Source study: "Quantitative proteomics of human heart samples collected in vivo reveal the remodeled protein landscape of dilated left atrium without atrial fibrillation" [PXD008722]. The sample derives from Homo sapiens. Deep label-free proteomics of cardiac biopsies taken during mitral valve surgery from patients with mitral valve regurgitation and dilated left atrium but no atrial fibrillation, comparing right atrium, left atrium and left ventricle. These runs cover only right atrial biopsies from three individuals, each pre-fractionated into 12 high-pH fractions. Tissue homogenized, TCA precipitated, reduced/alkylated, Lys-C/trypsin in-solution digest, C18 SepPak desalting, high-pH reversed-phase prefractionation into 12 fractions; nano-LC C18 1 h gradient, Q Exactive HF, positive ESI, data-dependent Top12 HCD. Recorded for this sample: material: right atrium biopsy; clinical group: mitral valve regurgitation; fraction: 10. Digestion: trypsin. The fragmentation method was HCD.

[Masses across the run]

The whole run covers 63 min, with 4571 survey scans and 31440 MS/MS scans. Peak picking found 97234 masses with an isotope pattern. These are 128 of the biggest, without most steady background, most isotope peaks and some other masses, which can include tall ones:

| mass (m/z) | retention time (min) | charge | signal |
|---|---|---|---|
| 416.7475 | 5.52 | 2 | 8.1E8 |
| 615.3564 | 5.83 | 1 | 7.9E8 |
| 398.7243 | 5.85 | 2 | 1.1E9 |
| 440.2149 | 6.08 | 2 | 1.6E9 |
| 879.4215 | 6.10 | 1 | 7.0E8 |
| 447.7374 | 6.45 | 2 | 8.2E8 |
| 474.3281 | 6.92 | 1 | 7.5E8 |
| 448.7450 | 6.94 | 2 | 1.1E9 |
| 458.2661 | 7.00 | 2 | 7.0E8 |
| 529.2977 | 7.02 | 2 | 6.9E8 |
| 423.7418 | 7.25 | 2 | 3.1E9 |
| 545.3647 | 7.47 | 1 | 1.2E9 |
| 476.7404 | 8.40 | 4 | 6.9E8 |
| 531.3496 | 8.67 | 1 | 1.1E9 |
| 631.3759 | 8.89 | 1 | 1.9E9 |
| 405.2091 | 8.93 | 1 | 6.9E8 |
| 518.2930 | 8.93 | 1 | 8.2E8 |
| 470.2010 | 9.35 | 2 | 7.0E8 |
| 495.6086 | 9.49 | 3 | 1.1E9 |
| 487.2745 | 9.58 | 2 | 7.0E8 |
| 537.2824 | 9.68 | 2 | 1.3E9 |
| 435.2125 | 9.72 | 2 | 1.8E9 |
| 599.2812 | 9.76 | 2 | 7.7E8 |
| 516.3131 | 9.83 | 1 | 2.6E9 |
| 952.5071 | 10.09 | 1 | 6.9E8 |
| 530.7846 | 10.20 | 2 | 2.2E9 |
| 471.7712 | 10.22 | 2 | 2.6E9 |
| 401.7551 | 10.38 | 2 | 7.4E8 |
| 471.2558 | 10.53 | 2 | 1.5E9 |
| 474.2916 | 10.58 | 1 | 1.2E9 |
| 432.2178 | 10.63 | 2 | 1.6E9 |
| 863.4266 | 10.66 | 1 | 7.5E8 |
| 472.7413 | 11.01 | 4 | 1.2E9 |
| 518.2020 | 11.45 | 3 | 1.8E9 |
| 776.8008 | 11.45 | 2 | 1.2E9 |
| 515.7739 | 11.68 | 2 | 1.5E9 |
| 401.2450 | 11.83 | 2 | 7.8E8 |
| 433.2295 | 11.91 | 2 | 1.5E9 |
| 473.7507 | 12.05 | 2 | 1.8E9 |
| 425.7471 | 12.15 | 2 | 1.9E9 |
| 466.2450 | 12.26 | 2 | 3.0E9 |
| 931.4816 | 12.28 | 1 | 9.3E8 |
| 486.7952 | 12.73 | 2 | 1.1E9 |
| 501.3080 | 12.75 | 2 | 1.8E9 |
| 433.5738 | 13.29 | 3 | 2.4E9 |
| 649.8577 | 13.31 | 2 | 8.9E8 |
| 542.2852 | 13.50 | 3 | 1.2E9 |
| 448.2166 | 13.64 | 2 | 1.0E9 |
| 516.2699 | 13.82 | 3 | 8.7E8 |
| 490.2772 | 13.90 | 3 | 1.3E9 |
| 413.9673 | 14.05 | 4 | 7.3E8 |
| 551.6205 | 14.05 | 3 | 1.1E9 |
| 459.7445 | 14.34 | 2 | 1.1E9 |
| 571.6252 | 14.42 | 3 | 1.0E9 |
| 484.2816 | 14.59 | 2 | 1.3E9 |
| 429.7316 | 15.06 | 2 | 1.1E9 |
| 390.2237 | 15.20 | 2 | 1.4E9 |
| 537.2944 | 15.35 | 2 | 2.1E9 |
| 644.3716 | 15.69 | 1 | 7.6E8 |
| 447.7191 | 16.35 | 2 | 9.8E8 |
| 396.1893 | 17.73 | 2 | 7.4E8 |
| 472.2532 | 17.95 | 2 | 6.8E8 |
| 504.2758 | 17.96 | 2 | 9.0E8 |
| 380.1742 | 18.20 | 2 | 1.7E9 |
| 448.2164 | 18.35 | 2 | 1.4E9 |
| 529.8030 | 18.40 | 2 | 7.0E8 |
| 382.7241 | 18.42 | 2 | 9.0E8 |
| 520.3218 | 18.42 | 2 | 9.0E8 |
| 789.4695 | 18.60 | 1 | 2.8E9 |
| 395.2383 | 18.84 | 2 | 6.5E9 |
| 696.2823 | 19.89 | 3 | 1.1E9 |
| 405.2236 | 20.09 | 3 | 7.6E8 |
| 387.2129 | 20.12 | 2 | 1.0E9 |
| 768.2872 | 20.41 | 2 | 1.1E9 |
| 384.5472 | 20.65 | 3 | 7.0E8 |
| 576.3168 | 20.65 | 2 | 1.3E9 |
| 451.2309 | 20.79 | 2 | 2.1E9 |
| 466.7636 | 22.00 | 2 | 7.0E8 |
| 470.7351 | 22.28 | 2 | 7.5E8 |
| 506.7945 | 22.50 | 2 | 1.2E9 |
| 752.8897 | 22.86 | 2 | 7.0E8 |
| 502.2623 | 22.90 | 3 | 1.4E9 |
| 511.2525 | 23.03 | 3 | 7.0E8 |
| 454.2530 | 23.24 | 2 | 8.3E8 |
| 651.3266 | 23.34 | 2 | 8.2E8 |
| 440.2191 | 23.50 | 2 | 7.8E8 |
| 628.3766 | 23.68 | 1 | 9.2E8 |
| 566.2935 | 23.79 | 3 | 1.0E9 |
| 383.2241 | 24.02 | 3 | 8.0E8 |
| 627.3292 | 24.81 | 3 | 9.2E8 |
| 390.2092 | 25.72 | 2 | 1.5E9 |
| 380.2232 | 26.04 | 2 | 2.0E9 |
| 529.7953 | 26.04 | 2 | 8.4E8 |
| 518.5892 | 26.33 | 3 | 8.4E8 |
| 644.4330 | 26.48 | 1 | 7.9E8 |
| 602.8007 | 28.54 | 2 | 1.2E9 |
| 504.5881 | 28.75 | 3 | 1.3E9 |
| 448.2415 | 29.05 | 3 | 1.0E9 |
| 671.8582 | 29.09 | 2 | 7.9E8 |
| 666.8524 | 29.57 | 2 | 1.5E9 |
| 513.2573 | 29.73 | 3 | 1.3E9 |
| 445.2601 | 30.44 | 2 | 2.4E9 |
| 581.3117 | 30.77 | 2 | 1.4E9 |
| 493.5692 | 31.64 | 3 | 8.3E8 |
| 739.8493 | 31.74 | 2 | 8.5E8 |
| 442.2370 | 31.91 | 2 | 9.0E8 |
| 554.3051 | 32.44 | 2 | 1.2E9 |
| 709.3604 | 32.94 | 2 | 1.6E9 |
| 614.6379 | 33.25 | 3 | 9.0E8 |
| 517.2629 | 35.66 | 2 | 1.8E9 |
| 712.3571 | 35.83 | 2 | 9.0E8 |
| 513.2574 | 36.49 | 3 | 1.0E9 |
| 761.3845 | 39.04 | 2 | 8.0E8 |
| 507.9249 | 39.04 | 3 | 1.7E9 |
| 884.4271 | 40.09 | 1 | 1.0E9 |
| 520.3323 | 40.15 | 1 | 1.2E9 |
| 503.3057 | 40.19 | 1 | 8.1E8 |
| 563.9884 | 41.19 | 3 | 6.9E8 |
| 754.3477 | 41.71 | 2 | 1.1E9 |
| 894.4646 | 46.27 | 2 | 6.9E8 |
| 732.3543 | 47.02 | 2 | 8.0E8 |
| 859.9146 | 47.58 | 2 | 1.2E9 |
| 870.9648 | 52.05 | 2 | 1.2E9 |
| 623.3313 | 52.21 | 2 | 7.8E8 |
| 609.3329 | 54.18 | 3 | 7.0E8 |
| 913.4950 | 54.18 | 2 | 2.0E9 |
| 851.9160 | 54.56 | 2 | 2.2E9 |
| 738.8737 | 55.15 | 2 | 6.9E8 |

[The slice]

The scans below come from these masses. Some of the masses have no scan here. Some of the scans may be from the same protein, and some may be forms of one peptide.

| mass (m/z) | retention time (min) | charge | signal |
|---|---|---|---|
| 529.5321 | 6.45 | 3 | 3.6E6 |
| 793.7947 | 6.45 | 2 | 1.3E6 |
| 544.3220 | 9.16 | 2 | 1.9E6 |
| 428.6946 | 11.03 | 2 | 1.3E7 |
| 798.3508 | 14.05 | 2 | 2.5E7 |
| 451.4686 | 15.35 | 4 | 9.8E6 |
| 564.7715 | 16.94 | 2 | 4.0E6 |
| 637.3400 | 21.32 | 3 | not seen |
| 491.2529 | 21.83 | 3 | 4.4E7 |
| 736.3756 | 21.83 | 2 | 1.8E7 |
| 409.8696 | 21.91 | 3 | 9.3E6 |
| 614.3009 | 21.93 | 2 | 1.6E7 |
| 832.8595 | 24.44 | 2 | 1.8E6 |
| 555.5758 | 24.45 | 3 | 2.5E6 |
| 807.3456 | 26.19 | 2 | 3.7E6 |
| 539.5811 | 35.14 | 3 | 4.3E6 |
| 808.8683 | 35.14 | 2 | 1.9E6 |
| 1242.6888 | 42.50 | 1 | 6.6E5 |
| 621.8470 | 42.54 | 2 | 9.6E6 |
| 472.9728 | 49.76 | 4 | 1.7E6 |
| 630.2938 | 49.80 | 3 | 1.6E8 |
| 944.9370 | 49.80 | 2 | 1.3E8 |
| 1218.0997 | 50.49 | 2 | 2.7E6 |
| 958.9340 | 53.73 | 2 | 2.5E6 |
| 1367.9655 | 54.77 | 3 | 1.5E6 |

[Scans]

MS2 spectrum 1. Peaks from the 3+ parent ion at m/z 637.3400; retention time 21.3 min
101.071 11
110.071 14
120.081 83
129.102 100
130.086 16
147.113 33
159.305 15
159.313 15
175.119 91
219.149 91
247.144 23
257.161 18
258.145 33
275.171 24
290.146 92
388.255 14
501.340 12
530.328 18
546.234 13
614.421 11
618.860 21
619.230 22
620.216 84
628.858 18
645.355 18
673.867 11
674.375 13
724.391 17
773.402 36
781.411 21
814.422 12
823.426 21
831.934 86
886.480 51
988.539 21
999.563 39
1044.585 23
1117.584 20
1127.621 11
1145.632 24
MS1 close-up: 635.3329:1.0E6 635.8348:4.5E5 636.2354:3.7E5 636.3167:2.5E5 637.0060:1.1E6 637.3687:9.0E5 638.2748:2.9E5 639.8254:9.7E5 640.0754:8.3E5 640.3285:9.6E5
Matched peaks: 101.07: Imm-Q; 120.08: Imm-F; 175.12: y1; 219.15: a2; 247.14: b2; 257.16: internal KQ; 258.15: internal KE; 530.33: y4; 645.36: y5; 673.87: y11++; 674.38: y11++ M+1; 724.39: y12++; 781.41: y13++; 823.43: y14-NH3++; 831.93: y14++; 988.54: y8; 1117.58: y9
Best candidate: FVTNTTKESKQDLLER with an M+1 precursor
Assignment confidence: very strong, 99%

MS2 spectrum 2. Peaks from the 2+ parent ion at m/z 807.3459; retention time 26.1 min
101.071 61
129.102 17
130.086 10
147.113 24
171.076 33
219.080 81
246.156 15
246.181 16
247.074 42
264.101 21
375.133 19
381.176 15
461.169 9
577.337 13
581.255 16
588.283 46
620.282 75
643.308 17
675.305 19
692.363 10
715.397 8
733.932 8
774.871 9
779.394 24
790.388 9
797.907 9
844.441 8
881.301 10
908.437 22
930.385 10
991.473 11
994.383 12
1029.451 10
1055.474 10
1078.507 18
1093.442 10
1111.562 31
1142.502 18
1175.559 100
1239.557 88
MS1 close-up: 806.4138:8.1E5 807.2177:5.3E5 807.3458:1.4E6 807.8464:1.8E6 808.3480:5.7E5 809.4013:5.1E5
Matched peaks: 101.07: Imm-Q; 129.10: y1-H2O; 130.09: y1-NH3; 147.11: y1; 219.08: a2; 246.18: y2; 247.07: b2; 375.13: b3; 461.17: internal PSM(ox)E; 577.34: y5; 588.28: y11-CH4SO++; 620.28: y11++; 675.31: y12-H2O++; 692.36: y6; 715.40: y7-CH4SO; 779.39: y7; 844.44: y8-CH4SO; 908.44: y8; 991.47: y9-CH4SO; 1055.47: y9; 1078.51: y10-CH4SO; 1142.50: y10; 1175.56: y11-CH4SO; 1239.56: y11
Best candidate: DMQPSM(ox)ESDM(ox)ALVK
Assignment confidence: very strong, 99%

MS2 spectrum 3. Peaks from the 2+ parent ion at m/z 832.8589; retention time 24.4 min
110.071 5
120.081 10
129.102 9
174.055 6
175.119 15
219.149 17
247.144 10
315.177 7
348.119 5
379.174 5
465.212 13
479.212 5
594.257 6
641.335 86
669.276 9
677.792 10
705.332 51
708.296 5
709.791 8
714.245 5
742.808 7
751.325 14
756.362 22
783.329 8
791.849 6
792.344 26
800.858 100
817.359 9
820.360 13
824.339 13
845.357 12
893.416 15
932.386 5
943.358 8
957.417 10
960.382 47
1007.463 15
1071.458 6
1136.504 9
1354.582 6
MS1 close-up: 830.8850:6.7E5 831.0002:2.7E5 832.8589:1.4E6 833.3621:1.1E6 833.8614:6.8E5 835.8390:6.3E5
Matched peaks: 110.07: Imm-H; 120.08: Imm-F; 175.12: y1; 219.15: a2; 247.14: b2; 315.18: y3-CH4SO; 348.12: internal W(diox)E; 379.17: y3; 465.21: b3; 479.21: y8++; 594.26: b4; 641.34: y6-CH4SO; 677.79: y11-CH4SO++; 705.33: y6; 708.30: b5; 709.79: y11++; 751.33: y12-CH4SO++; 756.36: y7-CH4SO; 783.33: y12++; 800.86: parent-CH4SO++; 817.36: a6; 820.36: y7; 824.34: parent-NH3++; 845.36: b6; 893.42: y8-CH4SO; 932.39: a7; 943.36: b7-NH3; 957.42: y8; 960.38: b7; 1007.46: y9-CH4SO; 1071.46: y9; 1136.50: y10-CH4SO; 1354.58: y11-CH4SO
Best candidate: VFW(diox)ENHDPTQGM(ox)R
Assignment confidence: strong, 90%

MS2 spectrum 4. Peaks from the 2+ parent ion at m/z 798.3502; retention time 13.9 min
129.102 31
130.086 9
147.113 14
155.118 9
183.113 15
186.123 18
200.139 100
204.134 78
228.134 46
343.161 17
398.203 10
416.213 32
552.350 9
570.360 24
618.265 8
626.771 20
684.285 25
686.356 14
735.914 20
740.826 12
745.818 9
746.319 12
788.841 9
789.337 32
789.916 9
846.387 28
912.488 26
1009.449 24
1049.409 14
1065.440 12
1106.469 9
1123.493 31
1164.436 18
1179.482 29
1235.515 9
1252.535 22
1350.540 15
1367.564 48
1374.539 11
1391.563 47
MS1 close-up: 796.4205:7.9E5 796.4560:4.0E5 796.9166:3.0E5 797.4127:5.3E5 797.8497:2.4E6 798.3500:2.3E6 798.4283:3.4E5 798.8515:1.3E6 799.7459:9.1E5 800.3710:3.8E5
Matched peaks: no assignments
Best candidate: unassigned

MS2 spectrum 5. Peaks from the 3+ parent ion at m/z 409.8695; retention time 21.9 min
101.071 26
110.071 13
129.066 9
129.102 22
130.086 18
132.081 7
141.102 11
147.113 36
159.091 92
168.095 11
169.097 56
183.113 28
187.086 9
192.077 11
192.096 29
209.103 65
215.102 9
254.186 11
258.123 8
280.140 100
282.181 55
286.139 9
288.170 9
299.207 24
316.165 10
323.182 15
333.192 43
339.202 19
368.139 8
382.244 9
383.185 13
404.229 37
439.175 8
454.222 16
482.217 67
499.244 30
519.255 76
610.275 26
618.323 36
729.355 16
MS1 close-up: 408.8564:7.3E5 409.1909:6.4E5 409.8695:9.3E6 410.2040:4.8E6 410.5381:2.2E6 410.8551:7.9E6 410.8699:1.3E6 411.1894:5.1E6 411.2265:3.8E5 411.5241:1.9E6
Matched peaks: 101.07: Imm-Q; 110.07: Imm-H; 129.10: y1-H2O; 130.09: y1-NH3; 147.11: y1; 159.09: Imm-W; 209.10: b2; 215.10: internal VD; 258.12: internal AW; 280.14: b3; 286.14: internal VDA; 316.17: y2-NH3; 333.19: y2; 404.23: y3; 454.22: a5; 482.22: b5; 519.26: y4; 610.28: b6; 618.32: y5; 729.36: y6-NH3
Best candidate: AHAMAQVDAWK
Assignment confidence: very strong, 99%

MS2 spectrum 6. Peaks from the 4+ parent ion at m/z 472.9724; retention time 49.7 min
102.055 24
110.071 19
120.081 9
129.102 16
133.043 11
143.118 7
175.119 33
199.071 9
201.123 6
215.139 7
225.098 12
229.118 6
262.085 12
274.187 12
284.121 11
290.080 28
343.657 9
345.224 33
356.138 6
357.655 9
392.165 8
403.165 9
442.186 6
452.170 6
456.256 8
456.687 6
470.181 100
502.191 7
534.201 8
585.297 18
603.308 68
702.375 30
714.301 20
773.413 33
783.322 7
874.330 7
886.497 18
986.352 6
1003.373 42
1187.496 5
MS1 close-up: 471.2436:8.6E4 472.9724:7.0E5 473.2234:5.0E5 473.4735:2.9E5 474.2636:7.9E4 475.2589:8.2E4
Matched peaks: 102.06: Imm-E; 110.07: Imm-H; 120.08: Imm-F; 133.04: Imm-C(cam); 175.12: y1; 201.12: internal VE-CO; 225.10: b2; 229.12: internal VE; 262.09: internal C(cam)E-CO; 274.19: y2; 284.12: b5++; 290.08: internal C(cam)E; 345.22: y3; 356.14: b3; 357.66: b6++; 403.17: internal C(cam)EI; 442.19: a4; 452.17: b4-H2O; 456.26: y4-H2O; 470.18: b4; 502.19: b8++; 534.20: internal PFC(cam)E; 585.30: y5-H2O; 603.31: y5; 702.38: y6; 714.30: b6; 773.41: y7; 874.33: b7; 886.50: y8; 986.35: b8-NH3; 1003.37: b8; 1187.50: b10
Best candidate: HSMNPFC(cam)EIAVEEAVR
Assignment confidence: very strong, 99%

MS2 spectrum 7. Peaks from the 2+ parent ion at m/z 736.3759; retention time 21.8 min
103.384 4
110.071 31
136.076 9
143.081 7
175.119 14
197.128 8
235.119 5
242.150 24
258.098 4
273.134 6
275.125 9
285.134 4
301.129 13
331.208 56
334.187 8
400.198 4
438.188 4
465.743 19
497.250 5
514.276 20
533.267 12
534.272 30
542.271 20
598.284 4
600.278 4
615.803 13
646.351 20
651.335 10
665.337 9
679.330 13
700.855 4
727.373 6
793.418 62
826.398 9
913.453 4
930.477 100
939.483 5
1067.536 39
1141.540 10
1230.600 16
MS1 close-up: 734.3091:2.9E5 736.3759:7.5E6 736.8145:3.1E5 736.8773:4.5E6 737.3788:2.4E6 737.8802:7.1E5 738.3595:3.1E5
Matched peaks: 110.07: Imm-H; 136.08: Imm-Y; 143.08: b2; 175.12: y1; 242.15: b3; 273.13: internal YH-CO; 275.13: internal HH; 285.13: internal HF; 301.13: internal YH; 331.21: y3; 400.20: internal VYH; 438.19: internal YHH; 465.74: y8++; 514.28: a5; 533.27: y5; 534.27: y9++; 542.27: b5; 615.80: y10++; 646.35: y6; 651.34: a6; 665.34: y11++; 679.33: b6; 700.86: y12++; 727.37: parent-H2O++; 793.42: y7; 826.40: b7; 913.45: y8-NH3; 930.48: y8; 939.48: b8; 1067.54: y9; 1141.54: b10; 1230.60: y10
Best candidate: AAVYHHFISDGVR
Assignment confidence: very strong, 99%

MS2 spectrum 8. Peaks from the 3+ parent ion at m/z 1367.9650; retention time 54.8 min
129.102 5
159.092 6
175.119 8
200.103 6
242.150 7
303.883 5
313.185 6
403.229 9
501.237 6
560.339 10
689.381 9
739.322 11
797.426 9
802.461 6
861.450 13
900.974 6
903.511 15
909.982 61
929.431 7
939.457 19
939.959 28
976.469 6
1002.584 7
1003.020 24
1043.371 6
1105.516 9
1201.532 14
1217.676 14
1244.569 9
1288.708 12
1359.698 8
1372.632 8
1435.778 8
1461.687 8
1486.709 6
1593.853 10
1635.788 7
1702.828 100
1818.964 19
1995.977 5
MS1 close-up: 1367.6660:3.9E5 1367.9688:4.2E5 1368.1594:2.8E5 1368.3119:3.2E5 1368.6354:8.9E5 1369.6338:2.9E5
Matched peaks: 129.10: y1-H2O; 159.09: Imm-W; 200.10: b2; 313.19: b3; 560.34: y5; 689.38: y6; 797.43: y15++; 802.46: y7; 861.45: y16++; 900.97: y17-H2O++; 903.51: y8; 909.98: y17++; 1002.58: y9; 1003.02: y18++; 1043.37: b9-NH3; 1217.68: y11; 1288.71: y12; 1435.78: y13; 1593.85: y15; 1818.96: y17
Best candidate: QAIDDDC(cam)NQTGQM(ox)TAGFLDWPQGTFASQVTLEGDKLK
Assignment confidence: strong, 90%

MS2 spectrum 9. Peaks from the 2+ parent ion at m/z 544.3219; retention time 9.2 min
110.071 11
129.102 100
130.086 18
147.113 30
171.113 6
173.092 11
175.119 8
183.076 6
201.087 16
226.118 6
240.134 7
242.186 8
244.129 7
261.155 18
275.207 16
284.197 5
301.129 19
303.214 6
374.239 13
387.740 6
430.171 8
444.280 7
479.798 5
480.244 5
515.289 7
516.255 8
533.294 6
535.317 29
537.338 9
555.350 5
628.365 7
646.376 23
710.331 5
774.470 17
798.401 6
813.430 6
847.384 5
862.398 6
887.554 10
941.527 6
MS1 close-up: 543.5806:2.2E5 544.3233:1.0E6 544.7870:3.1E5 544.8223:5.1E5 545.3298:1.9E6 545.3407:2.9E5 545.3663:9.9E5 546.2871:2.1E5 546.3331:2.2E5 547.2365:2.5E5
Matched peaks: 129.10: y1-H2O; 130.09: y1-NH3; 147.11: y1; 173.09: a2; 183.08: b2-H2O; 201.09: b2; 242.19: internal LK; 275.21: y2; 387.74: y6++; 444.28: y7++; 479.80: y8++; 533.29: y4; 535.32: parent-H2O++; 537.34: b5-H2O; 555.35: b5; 628.37: y5-H2O; 646.38: y5; 774.47: y6; 813.43: b7; 887.55: y7; 941.53: b8
Best candidate: EALKLEEKK
Assignment confidence: very strong, 99%

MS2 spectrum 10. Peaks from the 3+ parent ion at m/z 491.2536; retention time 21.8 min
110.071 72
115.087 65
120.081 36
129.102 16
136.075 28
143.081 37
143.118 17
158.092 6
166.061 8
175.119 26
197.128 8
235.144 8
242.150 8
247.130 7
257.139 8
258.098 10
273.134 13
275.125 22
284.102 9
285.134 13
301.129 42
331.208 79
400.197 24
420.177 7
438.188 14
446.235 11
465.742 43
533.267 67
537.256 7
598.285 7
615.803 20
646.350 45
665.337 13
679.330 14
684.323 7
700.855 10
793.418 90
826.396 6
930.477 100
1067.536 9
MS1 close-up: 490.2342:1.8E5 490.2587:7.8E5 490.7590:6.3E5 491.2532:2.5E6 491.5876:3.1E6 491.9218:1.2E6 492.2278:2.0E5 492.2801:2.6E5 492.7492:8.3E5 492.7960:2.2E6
The same neutral mass as scan 7, at another charge and at about the same time. Shared peaks include that scan's y6, y7, y8, y8++, y9, y10++, y11++ and y12++.
Matched peaks: 110.07: Imm-H; 115.09: a2; 120.08: Imm-F; 136.08: Imm-Y; 143.08: b2; 158.09: y1-NH3; 175.12: y1; 242.15: b3; 247.13: internal HH-CO; 257.14: internal HF-CO; 273.13: internal YH-CO; 275.13: internal HH; 285.13: internal HF; 301.13: internal YH; 331.21: y3; 400.20: internal VYH; 438.19: internal YHH; 446.24: y4; 465.74: y8++; 533.27: y5; 537.26: internal VYHH; 615.80: y10++; 646.35: y6; 665.34: y11++; 679.33: b6; 700.86: y12++; 793.42: y7; 826.40: b7; 930.48: y8; 1067.54: y9
Best candidate: AAVYHHFISDGVR
Assignment confidence: very strong, 99%

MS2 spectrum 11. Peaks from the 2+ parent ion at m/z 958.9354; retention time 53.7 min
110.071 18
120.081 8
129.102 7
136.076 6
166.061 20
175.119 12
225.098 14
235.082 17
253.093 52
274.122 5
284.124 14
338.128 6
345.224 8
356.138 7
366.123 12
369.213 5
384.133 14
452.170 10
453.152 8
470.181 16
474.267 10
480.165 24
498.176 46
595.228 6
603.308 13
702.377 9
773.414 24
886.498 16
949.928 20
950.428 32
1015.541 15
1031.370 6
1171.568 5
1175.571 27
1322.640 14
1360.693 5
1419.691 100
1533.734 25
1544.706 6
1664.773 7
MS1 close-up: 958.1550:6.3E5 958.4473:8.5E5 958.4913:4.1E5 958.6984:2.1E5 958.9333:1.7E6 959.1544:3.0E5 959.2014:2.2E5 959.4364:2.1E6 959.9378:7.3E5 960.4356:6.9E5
Compared with scan 6, this peptide measures about 28.00 Da heavier. Shared peaks include scan 6's y1, y3, y5, y6, y7 and y8. Moved by the same mass: that scan's b2 to 253.09, b3 to 384.13, b4 to 498.18, b8 to 1031.37.
Matched peaks: 110.07: Imm-H; 120.08: Imm-F; 166.06: b1; 175.12: y1; 225.10: a2; 235.08: b2-H2O; 253.09: b2; 345.22: y3; 356.14: a3; 366.12: b3-H2O; 384.13: b3; 470.18: a4; 474.27: y4; 480.17: b4-H2O; 498.18: b4; 595.23: b5; 603.31: y5; 702.38: y6; 773.41: y7; 886.50: y8; 949.93: parent-H2O++; 950.43: parent-NH3++; 1015.54: y9; 1031.37: b8; 1175.57: y10; 1322.64: y11; 1419.69: y12; 1533.73: y13; 1664.77: y14
Best candidate: (fo)-HSMNPFC(cam)EIAVEEAVR
Assignment confidence: strong, 90%

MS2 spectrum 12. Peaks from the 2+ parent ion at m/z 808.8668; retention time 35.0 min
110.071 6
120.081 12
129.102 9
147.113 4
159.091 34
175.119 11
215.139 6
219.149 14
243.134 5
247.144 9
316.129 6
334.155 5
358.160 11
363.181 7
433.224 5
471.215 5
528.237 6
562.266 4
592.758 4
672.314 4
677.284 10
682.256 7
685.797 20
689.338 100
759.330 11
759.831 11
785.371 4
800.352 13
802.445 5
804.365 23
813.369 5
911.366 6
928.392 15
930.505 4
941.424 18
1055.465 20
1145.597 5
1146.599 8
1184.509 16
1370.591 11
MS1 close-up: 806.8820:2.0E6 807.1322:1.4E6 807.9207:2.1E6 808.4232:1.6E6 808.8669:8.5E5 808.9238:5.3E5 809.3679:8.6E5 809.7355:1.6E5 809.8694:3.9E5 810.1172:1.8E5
Compared with scan 3, the neutral mass is about 47.98 Da lighter. Recurring here: scan 3's b2 and y1. Shifted by that mass, divided by the ion's charge: that scan's y11++ to 685.80, y12++ to 759.33.
Matched peaks: 110.07: Imm-H; 120.08: Imm-F; 159.09: Imm-W; 175.12: y1; 219.15: a2; 247.14: b2; 316.13: internal WE; 334.16: internal FW; 363.18: y3; 433.22: b3; 471.22: y8++; 528.24: y9++; 562.27: b4; 592.76: y10++; 672.31: y6-NH3; 677.28: y11-NH3++; 685.80: y11++; 689.34: y6; 759.33: y12++; 759.83: y12++ M+1; 785.37: a6; 800.35: parent-NH3++; 804.37: y7; 813.37: b6; 911.37: b7-NH3; 928.39: b7; 941.42: y8; 1055.47: y9; 1184.51: y10; 1370.59: y11
Best candidate: VFWENHDPTQGMR
Assignment confidence: very strong, 99%

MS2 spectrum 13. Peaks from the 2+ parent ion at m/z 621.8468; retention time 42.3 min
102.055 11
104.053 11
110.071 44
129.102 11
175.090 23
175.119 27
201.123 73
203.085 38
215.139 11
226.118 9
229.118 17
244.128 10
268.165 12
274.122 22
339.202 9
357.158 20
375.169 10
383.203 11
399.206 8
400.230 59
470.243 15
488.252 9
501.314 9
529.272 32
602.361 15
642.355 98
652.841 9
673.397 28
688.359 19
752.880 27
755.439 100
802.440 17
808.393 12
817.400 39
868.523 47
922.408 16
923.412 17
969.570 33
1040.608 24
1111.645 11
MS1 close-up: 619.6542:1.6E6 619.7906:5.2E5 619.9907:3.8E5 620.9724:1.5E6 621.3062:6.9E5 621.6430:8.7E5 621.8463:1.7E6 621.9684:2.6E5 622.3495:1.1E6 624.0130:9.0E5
Matched peaks: 102.06: Imm-E; 104.05: Imm-M; 175.09: a2; 175.12: y1; 203.09: b2; 215.14: internal TL; 226.12: internal PAG; 244.13: internal AAT; 274.12: b3; 357.16: b4-H2O; 375.17: b4; 383.20: y4-NH3; 400.23: y4; 470.24: b5-H2O; 488.25: b5; 529.27: y5; 642.36: y6; 755.44: y7; 868.52: y8; 969.57: y9; 1040.61: y10; 1111.65: y11
Best candidate: MAATLILEPAGR
Assignment confidence: very strong, 99%

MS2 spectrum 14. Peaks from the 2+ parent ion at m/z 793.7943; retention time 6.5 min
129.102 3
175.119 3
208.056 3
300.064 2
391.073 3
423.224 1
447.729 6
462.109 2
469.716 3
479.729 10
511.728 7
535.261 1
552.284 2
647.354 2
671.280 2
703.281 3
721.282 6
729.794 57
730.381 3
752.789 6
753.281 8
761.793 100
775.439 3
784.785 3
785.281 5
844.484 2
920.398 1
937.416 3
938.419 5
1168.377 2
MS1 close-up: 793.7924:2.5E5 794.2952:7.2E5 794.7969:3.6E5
Matched peaks: 175.12: y1; 479.73: y8-CH4SO++; 511.73: y8++; 761.79: parent-CH4SO++; 784.79: parent-H2O++; 785.28: parent-NH3++; 1168.38: b9
Best candidate: C(cam)C(cam)EDGM(ox)RENPM(ox)R
Assignment confidence: strong, 90%

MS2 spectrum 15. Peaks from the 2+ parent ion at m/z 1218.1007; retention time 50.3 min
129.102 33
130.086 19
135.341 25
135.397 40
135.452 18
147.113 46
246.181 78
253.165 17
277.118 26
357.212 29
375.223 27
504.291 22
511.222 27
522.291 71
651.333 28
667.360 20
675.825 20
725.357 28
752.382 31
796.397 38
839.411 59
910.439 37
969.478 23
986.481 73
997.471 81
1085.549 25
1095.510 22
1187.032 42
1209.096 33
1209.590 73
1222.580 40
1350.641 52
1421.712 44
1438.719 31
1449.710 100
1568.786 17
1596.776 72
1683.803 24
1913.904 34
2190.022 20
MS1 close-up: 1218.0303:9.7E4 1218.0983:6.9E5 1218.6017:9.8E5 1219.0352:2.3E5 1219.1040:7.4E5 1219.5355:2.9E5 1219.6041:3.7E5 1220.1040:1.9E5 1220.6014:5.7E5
Matched peaks: 129.10: y1-H2O; 130.09: y1-NH3; 147.11: y1; 246.18: y2; 253.17: b2-NH3; 277.12: internal EF; 357.21: y3-H2O; 375.22: y3; 504.29: b4; 522.29: y4; 651.33: y5; 667.36: b5; 675.83: b11++; 725.36: b12++; 752.38: y6; 796.40: b6; 839.41: y7; 910.44: b7; 969.48: a8; 986.48: y8; 997.47: b8; 1085.55: y9; 1095.51: b18++; 1209.10: parent-H2O++; 1209.59: parent-NH3++; 1222.58: b10; 1350.64: b11; 1421.71: a12; 1438.72: y12; 1449.71: b12; 1568.79: a13; 1596.78: b13; 1683.80: b14; 1913.90: b16; 2190.02: b18
Best candidate: IRAYYENSPQQVFSTEFEVK
Assignment confidence: very strong, 99%

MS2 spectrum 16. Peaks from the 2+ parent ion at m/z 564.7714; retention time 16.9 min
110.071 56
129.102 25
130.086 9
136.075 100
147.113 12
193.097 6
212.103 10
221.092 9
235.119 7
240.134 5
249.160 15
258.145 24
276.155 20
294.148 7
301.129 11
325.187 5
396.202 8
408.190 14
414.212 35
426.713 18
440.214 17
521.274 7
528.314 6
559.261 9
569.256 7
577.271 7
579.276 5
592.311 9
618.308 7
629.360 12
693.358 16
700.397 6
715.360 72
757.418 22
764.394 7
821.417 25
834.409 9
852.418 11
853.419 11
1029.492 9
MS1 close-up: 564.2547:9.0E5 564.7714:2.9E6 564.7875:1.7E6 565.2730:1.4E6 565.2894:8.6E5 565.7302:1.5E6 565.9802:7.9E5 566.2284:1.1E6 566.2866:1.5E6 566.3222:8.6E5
Matched peaks: 129.10: y1-H2O; 130.09: y1-NH3; 136.08: Imm-Y; 147.11: y1; 294.15: y2; 408.19: y3; 521.27: y4; 528.31: y5-CH4SO; 592.31: y5; 629.36: y6-CH4SO; 693.36: y6; 700.40: y7-CH4SO; 757.42: y8-CH4SO; 764.39: y7; 821.42: y8
Best candidate: SGYGATALNM(ox)K
Assignment confidence: very strong, 99%

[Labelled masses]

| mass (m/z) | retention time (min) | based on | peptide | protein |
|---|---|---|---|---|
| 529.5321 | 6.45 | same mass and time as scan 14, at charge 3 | C(cam)C(cam)EDGM(ox)RENPM(ox)R | C3 |
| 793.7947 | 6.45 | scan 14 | C(cam)C(cam)EDGM(ox)RENPM(ox)R | C3 |
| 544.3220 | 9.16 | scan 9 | EALKLEEKK | C3 |
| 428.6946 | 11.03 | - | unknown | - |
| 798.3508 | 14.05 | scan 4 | unknown | - |
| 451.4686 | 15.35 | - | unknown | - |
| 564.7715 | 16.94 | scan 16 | SGYGATALNM(ox)K | RTN4IP1 |
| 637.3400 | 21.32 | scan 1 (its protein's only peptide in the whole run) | FVTNTTKESKQDLLER with an M+1 precursor | HDHD2 (rests on one peptide) |
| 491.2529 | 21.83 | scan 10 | AAVYHHFISDGVR | C3 |
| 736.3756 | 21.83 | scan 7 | AAVYHHFISDGVR | C3 |
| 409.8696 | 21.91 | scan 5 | AHAMAQVDAWK | ACOT1 (or a close relative) |
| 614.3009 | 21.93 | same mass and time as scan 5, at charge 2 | AHAMAQVDAWK | ACOT1 (or a close relative) |
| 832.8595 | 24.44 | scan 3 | VFW(diox)ENHDPTQGM(ox)R | MSRA |
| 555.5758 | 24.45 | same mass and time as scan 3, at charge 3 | VFW(diox)ENHDPTQGM(ox)R | MSRA |
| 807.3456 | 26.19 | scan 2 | DMQPSM(ox)ESDM(ox)ALVK | MAP4 |
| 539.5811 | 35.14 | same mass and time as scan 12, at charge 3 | VFWENHDPTQGMR | MSRA |
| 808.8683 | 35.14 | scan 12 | VFWENHDPTQGMR | MSRA |
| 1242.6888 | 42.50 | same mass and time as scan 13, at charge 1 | MAATLILEPAGR | ACOT1 (or a close relative) |
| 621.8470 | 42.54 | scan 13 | MAATLILEPAGR | ACOT1 (or a close relative) |
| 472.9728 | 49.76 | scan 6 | HSMNPFC(cam)EIAVEEAVR | ETFB |
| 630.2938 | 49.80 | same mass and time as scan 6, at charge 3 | HSMNPFC(cam)EIAVEEAVR | ETFB |
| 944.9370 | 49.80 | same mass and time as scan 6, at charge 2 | HSMNPFC(cam)EIAVEEAVR | ETFB |
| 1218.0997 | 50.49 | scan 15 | IRAYYENSPQQVFSTEFEVK | C3 |
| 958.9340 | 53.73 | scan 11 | (fo)-HSMNPFC(cam)EIAVEEAVR | ETFB |
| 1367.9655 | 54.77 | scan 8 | QAIDDDC(cam)NQTGQM(ox)TAGFLDWPQGTFASQVTLEGDKLK | ETFB |

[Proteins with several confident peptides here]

- Scans 5 and 13: 2 peptides of Acyl-coenzyme A thioesterase 1 (ACOT1, Q86TX2). These scans cover residues 1-12 and 390-400 of its 421 residues. Each could also come from a close relative.
- Scans 6, 8 and 11: 2 peptides of Electron transfer flavoprotein subunit beta (ETFB, P38117). These scans cover residues 36-51 and 125-161 of its 255 residues.
- Scans 7, 9, 10, 14 and 15: 4 peptides of Complement C3 (C3, P01024). These scans cover residues 206-225, 693-704, 914-926 and 1592-1600 of its 1663 residues.